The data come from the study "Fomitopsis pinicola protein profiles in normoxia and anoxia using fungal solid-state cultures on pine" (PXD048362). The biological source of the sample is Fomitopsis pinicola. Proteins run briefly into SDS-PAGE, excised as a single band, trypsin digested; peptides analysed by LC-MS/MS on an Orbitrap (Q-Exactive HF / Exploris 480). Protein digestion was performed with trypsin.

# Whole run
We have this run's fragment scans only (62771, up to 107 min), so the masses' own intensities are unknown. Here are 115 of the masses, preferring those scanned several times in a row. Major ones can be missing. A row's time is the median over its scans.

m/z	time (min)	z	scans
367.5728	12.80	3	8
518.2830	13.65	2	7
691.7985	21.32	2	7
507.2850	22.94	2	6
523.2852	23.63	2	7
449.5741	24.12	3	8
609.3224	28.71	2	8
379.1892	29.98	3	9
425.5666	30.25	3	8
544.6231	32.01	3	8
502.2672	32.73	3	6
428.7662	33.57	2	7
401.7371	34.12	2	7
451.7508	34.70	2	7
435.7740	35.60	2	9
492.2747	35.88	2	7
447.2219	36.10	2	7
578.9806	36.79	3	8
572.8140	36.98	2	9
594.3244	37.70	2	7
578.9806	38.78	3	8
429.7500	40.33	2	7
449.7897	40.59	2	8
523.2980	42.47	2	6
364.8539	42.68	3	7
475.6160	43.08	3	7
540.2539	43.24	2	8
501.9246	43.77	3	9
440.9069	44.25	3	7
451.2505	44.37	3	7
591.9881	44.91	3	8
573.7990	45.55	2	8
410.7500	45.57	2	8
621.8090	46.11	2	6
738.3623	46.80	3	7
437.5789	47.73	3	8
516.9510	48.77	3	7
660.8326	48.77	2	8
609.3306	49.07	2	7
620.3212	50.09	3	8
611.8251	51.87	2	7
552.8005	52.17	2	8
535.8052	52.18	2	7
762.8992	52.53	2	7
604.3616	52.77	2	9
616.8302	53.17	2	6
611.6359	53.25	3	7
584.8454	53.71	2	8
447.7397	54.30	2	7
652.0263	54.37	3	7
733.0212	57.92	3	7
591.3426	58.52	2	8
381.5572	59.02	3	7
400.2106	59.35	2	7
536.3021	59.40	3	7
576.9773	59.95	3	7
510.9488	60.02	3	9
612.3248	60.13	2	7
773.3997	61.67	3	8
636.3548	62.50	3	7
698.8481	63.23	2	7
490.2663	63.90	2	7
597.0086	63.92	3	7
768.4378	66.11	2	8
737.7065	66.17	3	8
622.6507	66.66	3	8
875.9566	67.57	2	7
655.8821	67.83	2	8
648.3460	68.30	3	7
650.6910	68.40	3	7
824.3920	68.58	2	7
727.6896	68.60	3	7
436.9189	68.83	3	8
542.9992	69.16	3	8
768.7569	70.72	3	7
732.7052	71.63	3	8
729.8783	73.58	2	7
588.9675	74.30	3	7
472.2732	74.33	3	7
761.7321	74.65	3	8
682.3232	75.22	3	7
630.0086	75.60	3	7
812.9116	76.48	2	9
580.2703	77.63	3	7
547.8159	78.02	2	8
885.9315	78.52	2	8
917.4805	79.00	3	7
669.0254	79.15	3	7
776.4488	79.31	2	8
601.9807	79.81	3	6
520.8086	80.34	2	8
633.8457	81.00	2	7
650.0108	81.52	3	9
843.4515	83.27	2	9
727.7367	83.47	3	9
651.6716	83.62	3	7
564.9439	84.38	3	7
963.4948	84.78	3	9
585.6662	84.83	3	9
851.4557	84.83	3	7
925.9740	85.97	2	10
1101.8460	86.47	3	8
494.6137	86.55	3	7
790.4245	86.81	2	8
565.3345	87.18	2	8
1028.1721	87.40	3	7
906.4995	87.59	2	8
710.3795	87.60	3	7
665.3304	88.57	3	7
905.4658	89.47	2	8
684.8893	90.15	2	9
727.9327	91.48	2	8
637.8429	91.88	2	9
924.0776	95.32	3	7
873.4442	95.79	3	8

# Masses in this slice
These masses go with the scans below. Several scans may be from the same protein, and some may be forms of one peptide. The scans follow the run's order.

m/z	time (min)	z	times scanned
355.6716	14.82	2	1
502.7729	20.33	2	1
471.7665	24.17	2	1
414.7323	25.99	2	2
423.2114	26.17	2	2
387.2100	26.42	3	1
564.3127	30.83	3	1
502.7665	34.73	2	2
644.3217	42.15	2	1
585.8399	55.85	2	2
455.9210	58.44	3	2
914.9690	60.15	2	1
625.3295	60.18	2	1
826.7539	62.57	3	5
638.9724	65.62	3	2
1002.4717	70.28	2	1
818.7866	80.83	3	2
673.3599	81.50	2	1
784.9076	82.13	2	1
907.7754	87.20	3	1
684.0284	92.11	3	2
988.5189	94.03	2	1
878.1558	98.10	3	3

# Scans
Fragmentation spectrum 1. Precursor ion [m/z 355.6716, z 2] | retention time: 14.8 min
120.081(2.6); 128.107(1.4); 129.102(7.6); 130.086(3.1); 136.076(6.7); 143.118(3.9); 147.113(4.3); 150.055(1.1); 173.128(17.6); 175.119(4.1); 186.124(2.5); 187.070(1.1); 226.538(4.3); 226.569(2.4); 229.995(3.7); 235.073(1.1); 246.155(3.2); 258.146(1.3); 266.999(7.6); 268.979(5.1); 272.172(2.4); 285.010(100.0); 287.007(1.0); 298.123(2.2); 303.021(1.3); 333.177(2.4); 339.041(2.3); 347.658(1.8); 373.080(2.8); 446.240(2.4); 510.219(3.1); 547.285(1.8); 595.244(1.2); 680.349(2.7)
Candidate sequences: unidentified

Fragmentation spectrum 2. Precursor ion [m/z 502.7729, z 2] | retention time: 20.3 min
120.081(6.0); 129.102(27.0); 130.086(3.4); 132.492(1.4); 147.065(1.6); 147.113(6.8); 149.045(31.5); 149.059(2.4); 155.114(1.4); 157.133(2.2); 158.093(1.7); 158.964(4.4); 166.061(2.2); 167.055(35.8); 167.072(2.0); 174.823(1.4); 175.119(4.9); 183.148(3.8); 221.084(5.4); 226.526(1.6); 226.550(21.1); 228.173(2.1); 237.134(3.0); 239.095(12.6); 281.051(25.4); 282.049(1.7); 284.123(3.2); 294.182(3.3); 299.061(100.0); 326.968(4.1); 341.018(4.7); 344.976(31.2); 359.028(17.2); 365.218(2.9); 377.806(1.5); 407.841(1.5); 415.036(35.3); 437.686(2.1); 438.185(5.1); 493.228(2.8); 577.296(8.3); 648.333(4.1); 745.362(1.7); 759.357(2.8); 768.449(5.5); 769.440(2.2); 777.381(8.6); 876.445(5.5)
Candidate sequences:
#1 KVEAPDAFK [probable]
From: Uncharacterized protein (FOMPIDRAFT_97285, S8ECV4, Fomitopsis schrenkii)
Peaks accounted for:
ion	m/z
F immonium	120.081
y1-H2O	129.102
y1-NH3	130.086
y1	147.113
b2	228.173
y2	294.182
y3	365.218
y5	577.296
y6	648.333
y7-H2O	759.357
y7	777.381
y8	876.445

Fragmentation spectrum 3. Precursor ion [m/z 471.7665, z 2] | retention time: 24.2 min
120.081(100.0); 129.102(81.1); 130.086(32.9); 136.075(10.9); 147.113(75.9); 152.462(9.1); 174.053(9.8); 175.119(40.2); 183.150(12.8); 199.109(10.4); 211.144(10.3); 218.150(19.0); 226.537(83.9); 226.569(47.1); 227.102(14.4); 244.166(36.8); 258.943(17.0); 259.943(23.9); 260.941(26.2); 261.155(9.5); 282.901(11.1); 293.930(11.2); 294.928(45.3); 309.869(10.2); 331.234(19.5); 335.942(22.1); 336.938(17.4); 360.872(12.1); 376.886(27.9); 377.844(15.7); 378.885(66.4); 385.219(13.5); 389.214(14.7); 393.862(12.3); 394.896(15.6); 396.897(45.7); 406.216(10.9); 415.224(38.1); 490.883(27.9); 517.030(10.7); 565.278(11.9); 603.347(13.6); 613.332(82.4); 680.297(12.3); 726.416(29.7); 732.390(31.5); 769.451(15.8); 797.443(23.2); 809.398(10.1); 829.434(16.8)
Candidate sequences:
#1 LPETLAGNK [secure]
From: Uncharacterized protein (FOMPIDRAFT_97285, S8ECV4, Fomitopsis schrenkii)
Peaks accounted for:
ion	m/z
y1-H2O	129.102
y1-NH3	130.086
y1	147.113
a2	183.150
b2	211.144
y2	261.155
y4	389.214
y8-H2O++	406.216
y8++	415.224
y6	603.347
y7	732.390
y8	829.434

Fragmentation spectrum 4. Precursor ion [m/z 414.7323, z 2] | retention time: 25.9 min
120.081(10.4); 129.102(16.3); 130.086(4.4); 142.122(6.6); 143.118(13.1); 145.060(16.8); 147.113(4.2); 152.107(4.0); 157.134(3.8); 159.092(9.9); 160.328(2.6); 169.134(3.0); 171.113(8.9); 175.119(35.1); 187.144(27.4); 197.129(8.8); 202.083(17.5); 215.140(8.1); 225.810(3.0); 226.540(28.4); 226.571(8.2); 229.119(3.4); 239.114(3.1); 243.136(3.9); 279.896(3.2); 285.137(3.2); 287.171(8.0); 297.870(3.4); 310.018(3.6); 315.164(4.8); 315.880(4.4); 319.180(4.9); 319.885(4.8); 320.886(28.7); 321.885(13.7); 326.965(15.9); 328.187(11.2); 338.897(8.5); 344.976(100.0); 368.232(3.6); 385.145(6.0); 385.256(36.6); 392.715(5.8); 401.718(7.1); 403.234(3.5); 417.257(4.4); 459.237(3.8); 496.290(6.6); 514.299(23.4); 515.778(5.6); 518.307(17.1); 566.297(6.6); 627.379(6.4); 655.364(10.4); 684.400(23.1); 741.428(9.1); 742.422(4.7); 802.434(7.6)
Candidate sequences:
#1 SGGLEPLR [secure]
From: Cobalamin-independent methionine synthase MetE C-terminal/archaeal domain-containing protein (FOMPIDRAFT_1022060, S8EFN1, Fomitopsis schrenkii)
Peaks accounted for:
ion	m/z
b2	145.060
y1	175.119
b3	202.083
a4	287.171
b4	315.164
y3-NH3	368.232
y3	385.256
y4-H2O	496.290
y4	514.299
y5	627.379
y6	684.400
y7	741.428
Probably co-isolated: LTLDFHTNKR, charge 3, m/z 415.56; its peaks: b2 215.140, y3 417.257, y4 518.307, y5 655.364, y6 802.434

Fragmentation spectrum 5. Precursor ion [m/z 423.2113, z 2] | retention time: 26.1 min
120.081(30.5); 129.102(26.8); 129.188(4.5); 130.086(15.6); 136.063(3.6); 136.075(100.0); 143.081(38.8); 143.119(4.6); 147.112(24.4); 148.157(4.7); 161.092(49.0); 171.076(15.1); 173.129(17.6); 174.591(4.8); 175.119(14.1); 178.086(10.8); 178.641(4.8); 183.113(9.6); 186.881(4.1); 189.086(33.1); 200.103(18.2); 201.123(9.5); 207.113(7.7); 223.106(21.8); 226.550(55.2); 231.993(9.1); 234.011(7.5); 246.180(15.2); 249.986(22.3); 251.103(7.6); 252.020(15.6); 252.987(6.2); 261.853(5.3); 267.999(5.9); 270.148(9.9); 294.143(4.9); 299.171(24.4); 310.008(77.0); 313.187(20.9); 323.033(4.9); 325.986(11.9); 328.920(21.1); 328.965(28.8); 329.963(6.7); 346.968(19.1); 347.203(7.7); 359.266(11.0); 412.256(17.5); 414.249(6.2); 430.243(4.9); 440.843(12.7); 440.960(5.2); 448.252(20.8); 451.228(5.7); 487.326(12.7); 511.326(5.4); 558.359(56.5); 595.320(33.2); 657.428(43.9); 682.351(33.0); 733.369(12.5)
Candidate sequences:
#1 YSFTATR [probable]
From: Uncharacterized protein (FOMPIDRAFT_97285, S8ECV4, Fomitopsis schrenkii)
Peaks accounted for:
ion	m/z
F immonium	120.081
Y immonium	136.075
y1	175.119
a2	223.106
b2	251.103
y3	347.203
y4-H2O	430.243
y4	448.252
y5	595.320
y6	682.351
Probably co-isolated: STVAQLVK, charge 2, m/z 423.26; its peaks: y1 147.112, b2 189.086, y2 246.180, y3 359.266, y4 487.326, y5 558.359, y6 657.428

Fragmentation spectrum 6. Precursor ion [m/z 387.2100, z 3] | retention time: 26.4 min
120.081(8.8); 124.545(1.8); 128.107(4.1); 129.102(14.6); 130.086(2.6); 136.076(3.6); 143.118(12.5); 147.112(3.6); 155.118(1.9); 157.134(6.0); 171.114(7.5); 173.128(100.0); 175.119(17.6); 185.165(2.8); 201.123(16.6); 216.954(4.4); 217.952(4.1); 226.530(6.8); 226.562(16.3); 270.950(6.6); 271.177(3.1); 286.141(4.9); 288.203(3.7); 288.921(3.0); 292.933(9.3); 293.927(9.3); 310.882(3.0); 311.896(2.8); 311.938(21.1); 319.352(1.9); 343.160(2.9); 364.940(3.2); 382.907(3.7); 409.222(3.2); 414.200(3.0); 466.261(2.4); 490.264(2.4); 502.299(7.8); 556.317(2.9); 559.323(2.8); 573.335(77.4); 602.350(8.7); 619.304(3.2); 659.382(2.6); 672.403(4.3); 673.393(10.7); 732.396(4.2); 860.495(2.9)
Candidate sequences:
#1 MPAKLEDSIR [probable]
From: Uncharacterized protein (FOMPIDRAFT_97285, S8ECV4, Fomitopsis schrenkii)
Peaks accounted for:
ion	m/z
y1	175.119
y2-NH3	271.177
y2	288.203
y8++	466.261
y4	490.264
y5	619.304
y6	732.396
y7	860.495

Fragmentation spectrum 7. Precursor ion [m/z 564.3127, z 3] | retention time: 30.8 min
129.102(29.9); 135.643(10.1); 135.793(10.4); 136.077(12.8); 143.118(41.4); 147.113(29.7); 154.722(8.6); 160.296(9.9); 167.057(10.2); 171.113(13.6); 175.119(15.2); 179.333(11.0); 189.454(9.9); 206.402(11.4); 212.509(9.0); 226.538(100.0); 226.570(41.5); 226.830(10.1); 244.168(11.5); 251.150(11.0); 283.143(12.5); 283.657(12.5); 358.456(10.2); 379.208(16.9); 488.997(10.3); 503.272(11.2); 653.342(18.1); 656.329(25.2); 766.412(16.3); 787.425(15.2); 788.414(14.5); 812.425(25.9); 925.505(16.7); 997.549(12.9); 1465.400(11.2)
Candidate sequences:
#1 ARVEEAVGIISHGQPK [probable]
From: Cobalamin-independent methionine synthase MetE C-terminal/archaeal domain-containing protein (FOMPIDRAFT_1022060, S8EFN1, Fomitopsis schrenkii)
Peaks accounted for:
ion	m/z
y1-H2O	129.102
y1	147.113
y2	244.168
y5++	283.657
y6	653.342
b6	656.329
y7	766.412
b8	812.425
b9	925.505

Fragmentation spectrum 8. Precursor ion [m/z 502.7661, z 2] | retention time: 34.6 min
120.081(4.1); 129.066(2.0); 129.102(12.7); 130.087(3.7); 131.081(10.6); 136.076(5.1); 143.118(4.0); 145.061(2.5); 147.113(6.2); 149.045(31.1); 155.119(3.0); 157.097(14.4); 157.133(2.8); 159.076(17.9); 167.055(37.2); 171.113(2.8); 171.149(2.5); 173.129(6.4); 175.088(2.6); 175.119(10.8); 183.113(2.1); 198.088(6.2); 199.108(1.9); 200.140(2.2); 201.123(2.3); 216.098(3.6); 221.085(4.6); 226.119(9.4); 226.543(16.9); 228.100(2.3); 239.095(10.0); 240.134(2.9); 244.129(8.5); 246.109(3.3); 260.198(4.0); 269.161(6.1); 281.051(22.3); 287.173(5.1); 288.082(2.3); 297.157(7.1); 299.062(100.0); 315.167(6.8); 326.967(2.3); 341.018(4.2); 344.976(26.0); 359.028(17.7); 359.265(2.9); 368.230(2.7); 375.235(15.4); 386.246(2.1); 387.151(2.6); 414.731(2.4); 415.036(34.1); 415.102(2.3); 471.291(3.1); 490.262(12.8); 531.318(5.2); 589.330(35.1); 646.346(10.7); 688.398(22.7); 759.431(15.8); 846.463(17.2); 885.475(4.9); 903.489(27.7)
Candidate sequences:
#1 TGSLDGDVLK [secure]
From: Uncharacterized protein (FOMPIDRAFT_1063307, S8EX32, Fomitopsis schrenkii)
Peaks accounted for:
ion	m/z
y1-H2O	129.102
y1-NH3	130.087
a2	131.081
y1	147.113
b2	159.076
b3-H2O	228.100
b3	246.109
y2	260.198
y6-NH3++	315.167
y3	359.265
y8-H2O++	414.731
y5	531.318
y6	646.346
y7	759.431
y8	846.463
y9-H2O	885.475
y9	903.489
Probably co-isolated: VGSAVVDSLR, charge 2, m/z 501.78; its peaks: b2 157.097, y1 175.119, b3 244.129, y3 375.235, y4 490.262, y5 589.330

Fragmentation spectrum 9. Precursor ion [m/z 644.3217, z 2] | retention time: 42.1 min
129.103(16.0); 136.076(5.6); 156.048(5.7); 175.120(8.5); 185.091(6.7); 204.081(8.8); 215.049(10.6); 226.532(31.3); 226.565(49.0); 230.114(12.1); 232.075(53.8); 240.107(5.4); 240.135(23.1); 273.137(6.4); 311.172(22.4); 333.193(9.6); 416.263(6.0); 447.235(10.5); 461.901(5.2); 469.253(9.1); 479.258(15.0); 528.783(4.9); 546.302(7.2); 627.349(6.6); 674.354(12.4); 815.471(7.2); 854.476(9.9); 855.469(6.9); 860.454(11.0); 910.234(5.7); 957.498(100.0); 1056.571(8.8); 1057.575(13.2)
Candidate sequences:
#1 AC(cam)VPSVEEGLAR [secure]
From: Uncharacterized protein (FOMPIDRAFT_97285, S8ECV4, Fomitopsis schrenkii)
Peaks accounted for:
ion	m/z
y1	175.120
internal-PS	185.091
a2	204.081
b2	232.075
y4	416.263
y9++	479.258
y10++	528.783
y6	674.354
y8	860.454
y9	957.498
y10	1056.571

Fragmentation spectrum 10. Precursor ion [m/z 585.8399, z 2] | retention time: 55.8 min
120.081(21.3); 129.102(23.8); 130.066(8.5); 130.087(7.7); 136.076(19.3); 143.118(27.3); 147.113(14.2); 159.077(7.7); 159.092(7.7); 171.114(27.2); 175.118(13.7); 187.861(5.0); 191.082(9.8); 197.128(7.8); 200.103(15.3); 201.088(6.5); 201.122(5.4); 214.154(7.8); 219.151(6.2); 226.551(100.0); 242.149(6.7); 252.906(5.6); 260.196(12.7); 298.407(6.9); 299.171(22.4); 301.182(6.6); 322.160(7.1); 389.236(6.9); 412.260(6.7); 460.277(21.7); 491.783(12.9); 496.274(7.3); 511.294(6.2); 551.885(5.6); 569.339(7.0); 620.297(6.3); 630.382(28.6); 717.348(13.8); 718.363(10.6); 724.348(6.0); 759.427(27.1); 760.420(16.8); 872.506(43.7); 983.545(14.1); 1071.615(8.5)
Candidate sequences:
#1 VAQLEGIAELK [secure]
From: Cobalamin-independent methionine synthase MetE C-terminal/archaeal domain-containing protein (FOMPIDRAFT_1022060, S8EFN1, Fomitopsis schrenkii)
Peaks accounted for:
ion	m/z
y1-H2O	129.102
y1-NH3	130.087
a2	143.118
y1	147.113
b2	171.114
internal-AQ	200.103
internal-AE	201.088
internal-QL-CO	214.154
internal-QL	242.149
y2	260.196
b3	299.171
y3	389.236
b4	412.260
y4	460.277
y9-H2O++	491.783
y6	630.382
y7	759.427
y8	872.506
y9-NH3	983.545
y10	1071.615

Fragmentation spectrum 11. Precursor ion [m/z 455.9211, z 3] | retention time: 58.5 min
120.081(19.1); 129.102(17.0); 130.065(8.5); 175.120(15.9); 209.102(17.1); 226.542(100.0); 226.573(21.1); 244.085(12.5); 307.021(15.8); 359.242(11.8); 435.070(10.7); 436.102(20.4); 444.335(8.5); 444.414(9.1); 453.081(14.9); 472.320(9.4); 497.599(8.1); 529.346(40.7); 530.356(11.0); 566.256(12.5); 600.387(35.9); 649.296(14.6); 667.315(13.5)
Candidate sequences:
#1 AHEIDTVAGLLAR [secure]
From: Uncharacterized protein (FOMPIDRAFT_97285, S8ECV4, Fomitopsis schrenkii)
Peaks accounted for:
ion	m/z
y1	175.120
b2	209.102
y3	359.242
y4	472.320
y5	529.346
b5	566.256
y6	600.387
b6-H2O	649.296
b6	667.315

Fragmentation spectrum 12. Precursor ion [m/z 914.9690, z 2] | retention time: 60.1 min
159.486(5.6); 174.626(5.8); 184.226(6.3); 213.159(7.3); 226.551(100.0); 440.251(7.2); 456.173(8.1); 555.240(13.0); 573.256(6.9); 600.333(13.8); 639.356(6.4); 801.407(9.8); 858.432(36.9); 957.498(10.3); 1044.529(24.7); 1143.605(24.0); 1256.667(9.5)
Candidate sequences:
#1 ETGADVIVSVGGGSPVDAAK [probable]
From: Uncharacterized protein (FOMPIDRAFT_1063307, S8EX32, Fomitopsis schrenkii)
Peaks accounted for:
ion	m/z
internal-VI	213.159
b5-H2O	456.173
b6-H2O	555.240
b6	573.256
y6	600.333
y9	801.407
y10	858.432
y11	957.498
y12	1044.529
y13	1143.605
y14	1256.667

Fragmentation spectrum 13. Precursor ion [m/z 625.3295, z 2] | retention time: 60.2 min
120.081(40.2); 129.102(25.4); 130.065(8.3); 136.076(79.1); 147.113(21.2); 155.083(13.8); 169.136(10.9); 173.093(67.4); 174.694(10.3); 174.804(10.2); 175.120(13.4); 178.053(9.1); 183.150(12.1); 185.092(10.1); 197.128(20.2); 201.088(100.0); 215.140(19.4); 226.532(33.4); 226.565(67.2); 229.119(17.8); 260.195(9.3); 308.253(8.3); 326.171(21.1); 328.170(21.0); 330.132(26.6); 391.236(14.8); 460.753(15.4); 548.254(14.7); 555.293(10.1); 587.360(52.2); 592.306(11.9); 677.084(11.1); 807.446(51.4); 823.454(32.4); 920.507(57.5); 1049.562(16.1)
Candidate sequences:
#1 AEEIGYPVMIK [secure]
From: Uncharacterized protein (FOMPIDRAFT_97285, S8ECV4, Fomitopsis schrenkii)
Peaks accounted for:
ion	m/z
y1-H2O	129.102
Y immonium	136.076
y1	147.113
internal-PV-CO	169.136
a2	173.093
internal-PV	197.128
b2	201.088
y2	260.195
internal-PVM	328.170
b3	330.132
y3	391.236
y5	587.360
y7	807.446
y9	1049.562

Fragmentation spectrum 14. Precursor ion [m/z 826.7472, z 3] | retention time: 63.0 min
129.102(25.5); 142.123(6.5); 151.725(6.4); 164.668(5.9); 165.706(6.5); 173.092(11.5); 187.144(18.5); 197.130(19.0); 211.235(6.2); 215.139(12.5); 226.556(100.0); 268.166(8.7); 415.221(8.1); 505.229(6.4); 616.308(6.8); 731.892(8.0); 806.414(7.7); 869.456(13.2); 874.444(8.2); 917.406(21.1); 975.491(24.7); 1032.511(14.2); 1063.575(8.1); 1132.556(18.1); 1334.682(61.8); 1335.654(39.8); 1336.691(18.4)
Candidate sequences:
#1 ITAENPDAGFKPSSGSLQELNFR [probable]
From: Uncharacterized protein (FOMPIDRAFT_97285, S8ECV4, Fomitopsis schrenkii)
Peaks accounted for:
ion	m/z
internal-TA	173.092
a2	187.144
b2-H2O	197.130
b2	215.139
b3-H2O	268.166
b4	415.221
internal-PDAGFK	616.308
y13++	731.892
y6	806.414
y16++	869.456
y18++	975.491
y19++	1032.511
y21++	1132.556
y12	1334.682

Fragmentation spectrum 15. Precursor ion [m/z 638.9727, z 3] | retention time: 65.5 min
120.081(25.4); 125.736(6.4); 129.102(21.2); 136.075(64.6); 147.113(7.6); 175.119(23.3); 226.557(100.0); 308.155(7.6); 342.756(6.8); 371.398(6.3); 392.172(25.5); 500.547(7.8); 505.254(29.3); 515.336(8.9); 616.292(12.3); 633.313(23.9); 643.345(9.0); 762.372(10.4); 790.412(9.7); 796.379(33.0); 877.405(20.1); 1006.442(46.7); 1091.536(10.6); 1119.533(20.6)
Candidate sequences:
#1 AYREEIDELYQLGC(cam)R [secure]
From: Cobalamin-independent methionine synthase MetE C-terminal/archaeal domain-containing protein (FOMPIDRAFT_1022060, S8EFN1, Fomitopsis schrenkii)
Peaks accounted for:
ion	m/z
Y immonium	136.075
y1	175.119
y3	392.172
y4	505.254
y5-NH3	616.292
y5	633.313
b6	762.372
y6	796.379
b7	877.405
b8	1006.442
a9	1091.536
b9	1119.533

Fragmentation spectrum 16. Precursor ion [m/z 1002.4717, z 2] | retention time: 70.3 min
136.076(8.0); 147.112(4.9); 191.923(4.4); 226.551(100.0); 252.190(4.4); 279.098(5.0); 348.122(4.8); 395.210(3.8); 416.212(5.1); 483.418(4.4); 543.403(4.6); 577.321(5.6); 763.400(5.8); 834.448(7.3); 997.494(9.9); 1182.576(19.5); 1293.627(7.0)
Candidate sequences:
#1 YDSTNLQGQYAWTDTLK [probable]
From: Uncharacterized protein (FOMPIDRAFT_1063307, S8EX32, Fomitopsis schrenkii)
Peaks accounted for:
ion	m/z
Y immonium	136.076
y1	147.112
b2	279.098
b3-H2O	348.122
internal-STNL	416.212
y5	577.321
y6	763.400
y7	834.448
y8	997.494
y10	1182.576
y11-NH3	1293.627

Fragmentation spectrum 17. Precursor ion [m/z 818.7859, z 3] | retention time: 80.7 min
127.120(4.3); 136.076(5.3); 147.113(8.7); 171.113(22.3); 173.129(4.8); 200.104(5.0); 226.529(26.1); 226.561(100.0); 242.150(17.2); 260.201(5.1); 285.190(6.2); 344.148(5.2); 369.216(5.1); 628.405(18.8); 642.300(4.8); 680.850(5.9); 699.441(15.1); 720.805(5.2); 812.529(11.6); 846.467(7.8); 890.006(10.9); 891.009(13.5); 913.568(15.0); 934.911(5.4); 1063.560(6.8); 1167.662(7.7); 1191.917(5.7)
Candidate sequences:
#1 LGAAYSIPHGITSC(cam)LTLAPTVALK [probable]
From: Uncharacterized protein (FOMPIDRAFT_1063307, S8EX32, Fomitopsis schrenkii)
Peaks accounted for:
ion	m/z
Y immonium	136.076
y1	147.113
b2	171.113
internal-GAA	200.104
b3	242.150
y2	260.201
internal-APTV	369.216
y6	628.405
y7	699.441
y8	812.529
y17++	890.006
y9	913.568

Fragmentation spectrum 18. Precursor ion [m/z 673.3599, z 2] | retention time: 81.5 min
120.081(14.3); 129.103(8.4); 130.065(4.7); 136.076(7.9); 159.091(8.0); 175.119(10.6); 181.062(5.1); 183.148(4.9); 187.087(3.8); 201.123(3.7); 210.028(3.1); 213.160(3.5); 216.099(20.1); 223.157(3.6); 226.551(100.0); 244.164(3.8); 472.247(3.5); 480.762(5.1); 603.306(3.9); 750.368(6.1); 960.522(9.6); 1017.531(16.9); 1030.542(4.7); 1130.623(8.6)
Candidate sequences:
#1 SQLGPLFDVVDR [secure]
From: Uncharacterized protein (FOMPIDRAFT_97285, S8ECV4, Fomitopsis schrenkii)
Peaks accounted for:
ion	m/z
F immonium	120.081
y1	175.119
b2	216.099
y8-NH3++	472.247
y8++	480.762
y5	603.306
y6	750.368
y8	960.522
y9	1017.531
y10	1130.623

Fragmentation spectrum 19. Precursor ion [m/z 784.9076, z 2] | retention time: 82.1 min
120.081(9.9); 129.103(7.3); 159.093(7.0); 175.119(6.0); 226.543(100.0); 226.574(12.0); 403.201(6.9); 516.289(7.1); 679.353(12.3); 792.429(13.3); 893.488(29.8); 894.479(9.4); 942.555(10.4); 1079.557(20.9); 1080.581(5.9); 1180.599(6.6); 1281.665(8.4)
Candidate sequences:
#1 SSLTTWTLYLNGGR [secure]
From: Uncharacterized protein (FOMPIDRAFT_97285, S8ECV4, Fomitopsis schrenkii)
Peaks accounted for:
ion	m/z
W immonium	159.093
y1	175.119
y4	403.201
y5	516.289
y6	679.353
y7	792.429
y8	893.488
y9	1079.557
y10	1180.599
y11	1281.665

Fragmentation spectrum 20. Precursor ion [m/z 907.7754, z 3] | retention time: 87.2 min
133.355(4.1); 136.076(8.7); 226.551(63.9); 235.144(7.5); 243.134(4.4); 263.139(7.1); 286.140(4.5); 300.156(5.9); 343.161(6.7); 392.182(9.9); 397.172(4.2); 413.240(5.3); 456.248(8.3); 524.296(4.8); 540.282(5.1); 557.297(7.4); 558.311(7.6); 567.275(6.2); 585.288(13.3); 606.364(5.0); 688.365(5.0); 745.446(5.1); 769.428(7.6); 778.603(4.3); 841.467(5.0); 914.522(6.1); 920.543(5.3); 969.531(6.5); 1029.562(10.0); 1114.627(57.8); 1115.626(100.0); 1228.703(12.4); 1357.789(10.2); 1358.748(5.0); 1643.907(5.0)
Candidate sequences:
#1 YVEVPGGSNNNNYANVDLIVDVAER [uncertain]
From: Uncharacterized protein (FOMPIDRAFT_97285, S8ECV4, Fomitopsis schrenkii), if the peptide is right
Peaks accounted for:
ion	m/z
Y immonium	136.076
a2	235.144
b2	263.139
b3	392.182
y6	688.365
y8	914.522
y9	1029.562
Probably co-isolated: GDLGIEIPPSQVFLAQK, charge 2, m/z 906.50; its peaks: b3 286.140, b4 343.161, b5 456.248, b6 585.288, y5 606.364, y10 1114.627

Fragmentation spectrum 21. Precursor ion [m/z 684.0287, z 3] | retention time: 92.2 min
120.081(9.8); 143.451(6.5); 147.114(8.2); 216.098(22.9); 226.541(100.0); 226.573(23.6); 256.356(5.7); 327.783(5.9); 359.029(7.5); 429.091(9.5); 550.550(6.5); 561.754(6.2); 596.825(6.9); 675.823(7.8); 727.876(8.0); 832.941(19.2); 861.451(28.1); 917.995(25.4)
Candidate sequences:
#1 SQLGPLFDVVDRYSQGLR [probable]
From: Uncharacterized protein (FOMPIDRAFT_97285, S8ECV4, Fomitopsis schrenkii)
Peaks accounted for:
ion	m/z
F immonium	120.081
b2	216.098
y10++	596.825
y12++	727.876
y14++	832.941
y15++	861.451
y16++	917.995

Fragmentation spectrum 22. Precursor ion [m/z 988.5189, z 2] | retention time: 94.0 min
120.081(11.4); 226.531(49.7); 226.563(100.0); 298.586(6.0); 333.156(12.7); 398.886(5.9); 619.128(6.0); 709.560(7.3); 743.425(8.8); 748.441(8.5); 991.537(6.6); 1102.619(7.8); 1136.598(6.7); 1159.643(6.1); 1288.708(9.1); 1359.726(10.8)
Candidate sequences:
#1 NAFNAVAGEIPGSPIFIMK [probable]
From: Uncharacterized protein (FOMPIDRAFT_97285, S8ECV4, Fomitopsis schrenkii)
Peaks accounted for:
ion	m/z
F immonium	120.081
b3	333.156
y6	748.441
y10	1102.619
y12	1288.708
y13	1359.726

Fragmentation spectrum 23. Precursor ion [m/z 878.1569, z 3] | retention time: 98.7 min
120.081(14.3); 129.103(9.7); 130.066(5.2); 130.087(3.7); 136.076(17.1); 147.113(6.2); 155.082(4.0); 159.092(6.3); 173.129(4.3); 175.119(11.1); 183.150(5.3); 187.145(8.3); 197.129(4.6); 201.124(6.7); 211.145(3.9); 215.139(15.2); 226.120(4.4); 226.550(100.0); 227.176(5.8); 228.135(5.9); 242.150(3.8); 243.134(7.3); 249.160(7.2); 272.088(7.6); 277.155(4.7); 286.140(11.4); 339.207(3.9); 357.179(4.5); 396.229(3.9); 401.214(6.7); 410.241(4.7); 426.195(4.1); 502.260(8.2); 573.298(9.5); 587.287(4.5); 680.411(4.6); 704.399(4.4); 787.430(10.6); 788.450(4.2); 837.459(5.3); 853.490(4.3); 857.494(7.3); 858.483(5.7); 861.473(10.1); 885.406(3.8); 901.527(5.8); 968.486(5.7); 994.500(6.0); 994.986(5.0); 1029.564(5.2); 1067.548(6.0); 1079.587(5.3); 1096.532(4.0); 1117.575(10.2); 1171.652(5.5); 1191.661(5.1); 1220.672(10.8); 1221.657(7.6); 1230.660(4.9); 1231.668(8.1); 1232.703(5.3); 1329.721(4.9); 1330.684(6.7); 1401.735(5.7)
Candidate sequences:
#1 VAVSSPQLAPAGIILDAELTLATPER [probable]
From: Uncharacterized protein (FOMPIDRAFT_1063307, S8EX32, Fomitopsis schrenkii)
Peaks accounted for:
ion	m/z
y1	175.119
b4-H2O	339.207
y3	401.214
y4	502.260
y5	573.298
y7	787.430
b9	853.490
y9	1029.564
b13	1191.661
y24++	1231.668

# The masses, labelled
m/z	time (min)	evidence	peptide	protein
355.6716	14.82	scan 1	unknown	-
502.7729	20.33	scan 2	KVEAPDAFK	Uncharacterized protein (S8ECV4)
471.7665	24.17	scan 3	LPETLAGNK	Uncharacterized protein (S8ECV4)
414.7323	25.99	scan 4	SGGLEPLR	Cobalamin-independent methionine synthase MetE C-terminal/archaeal domain-containing protein (S8EFN1)
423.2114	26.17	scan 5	YSFTATR	Uncharacterized protein (S8ECV4)
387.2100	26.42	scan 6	MPAKLEDSIR	Uncharacterized protein (S8ECV4)
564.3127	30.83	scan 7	ARVEEAVGIISHGQPK	Cobalamin-independent methionine synthase MetE C-terminal/archaeal domain-containing protein (S8EFN1)
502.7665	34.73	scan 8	TGSLDGDVLK	Uncharacterized protein (S8EX32)
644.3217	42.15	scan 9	AC(cam)VPSVEEGLAR	Uncharacterized protein (S8ECV4)
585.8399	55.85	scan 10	VAQLEGIAELK	Cobalamin-independent methionine synthase MetE C-terminal/archaeal domain-containing protein (S8EFN1)
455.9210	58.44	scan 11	AHEIDTVAGLLAR	Uncharacterized protein (S8ECV4)
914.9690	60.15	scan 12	ETGADVIVSVGGGSPVDAAK	Uncharacterized protein (S8EX32)
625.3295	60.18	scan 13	AEEIGYPVMIK	Uncharacterized protein (S8ECV4)
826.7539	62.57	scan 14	ITAENPDAGFKPSSGSLQELNFR	Uncharacterized protein (S8ECV4)
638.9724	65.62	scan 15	AYREEIDELYQLGC(cam)R	Cobalamin-independent methionine synthase MetE C-terminal/archaeal domain-containing protein (S8EFN1)
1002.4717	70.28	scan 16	YDSTNLQGQYAWTDTLK	Uncharacterized protein (S8EX32)
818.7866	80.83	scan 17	LGAAYSIPHGITSC(cam)LTLAPTVALK	Uncharacterized protein (S8EX32)
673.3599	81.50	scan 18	SQLGPLFDVVDR	Uncharacterized protein (S8ECV4)
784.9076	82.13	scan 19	SSLTTWTLYLNGGR	Uncharacterized protein (S8ECV4)
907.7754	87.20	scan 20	YVEVPGGSNNNNYANVDLIVDVAER (uncertain)	Uncharacterized protein (S8ECV4), if the peptide is right
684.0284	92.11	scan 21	SQLGPLFDVVDRYSQGLR	Uncharacterized protein (S8ECV4)
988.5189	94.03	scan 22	NAFNAVAGEIPGSPIFIMK	Uncharacterized protein (S8ECV4)
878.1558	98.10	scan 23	VAVSSPQLAPAGIILDAELTLATPER	Uncharacterized protein (S8EX32)

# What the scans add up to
- Scans 2, 3, 5, 6, 9, 11, 13, 14, 18, 19, 21 and 22: 12 peptides of Uncharacterized protein (FOMPIDRAFT_97285, S8ECV4, Fomitopsis schrenkii). These scans cover residues 139-147, 207-229, 241-268, 436-458, 607-627, 831-840 and 882-912 of its 2233 residues. Scan 20 may belong here too.
- Scans 4, 7, 10 and 15: 4 peptides of Cobalamin-independent methionine synthase MetE C-terminal/archaeal domain-containing protein (FOMPIDRAFT_1022060, S8EFN1, Fomitopsis schrenkii). These scans cover residues 186-200, 296-303 and 320-346 of its 394 residues.
- Scans 8, 12, 16, 17 and 23: 5 peptides of Uncharacterized protein (FOMPIDRAFT_1063307, S8EX32, Fomitopsis schrenkii). These scans cover residues 9-25, 103-122, 165-190, 276-299 and 323-332 of its 387 residues.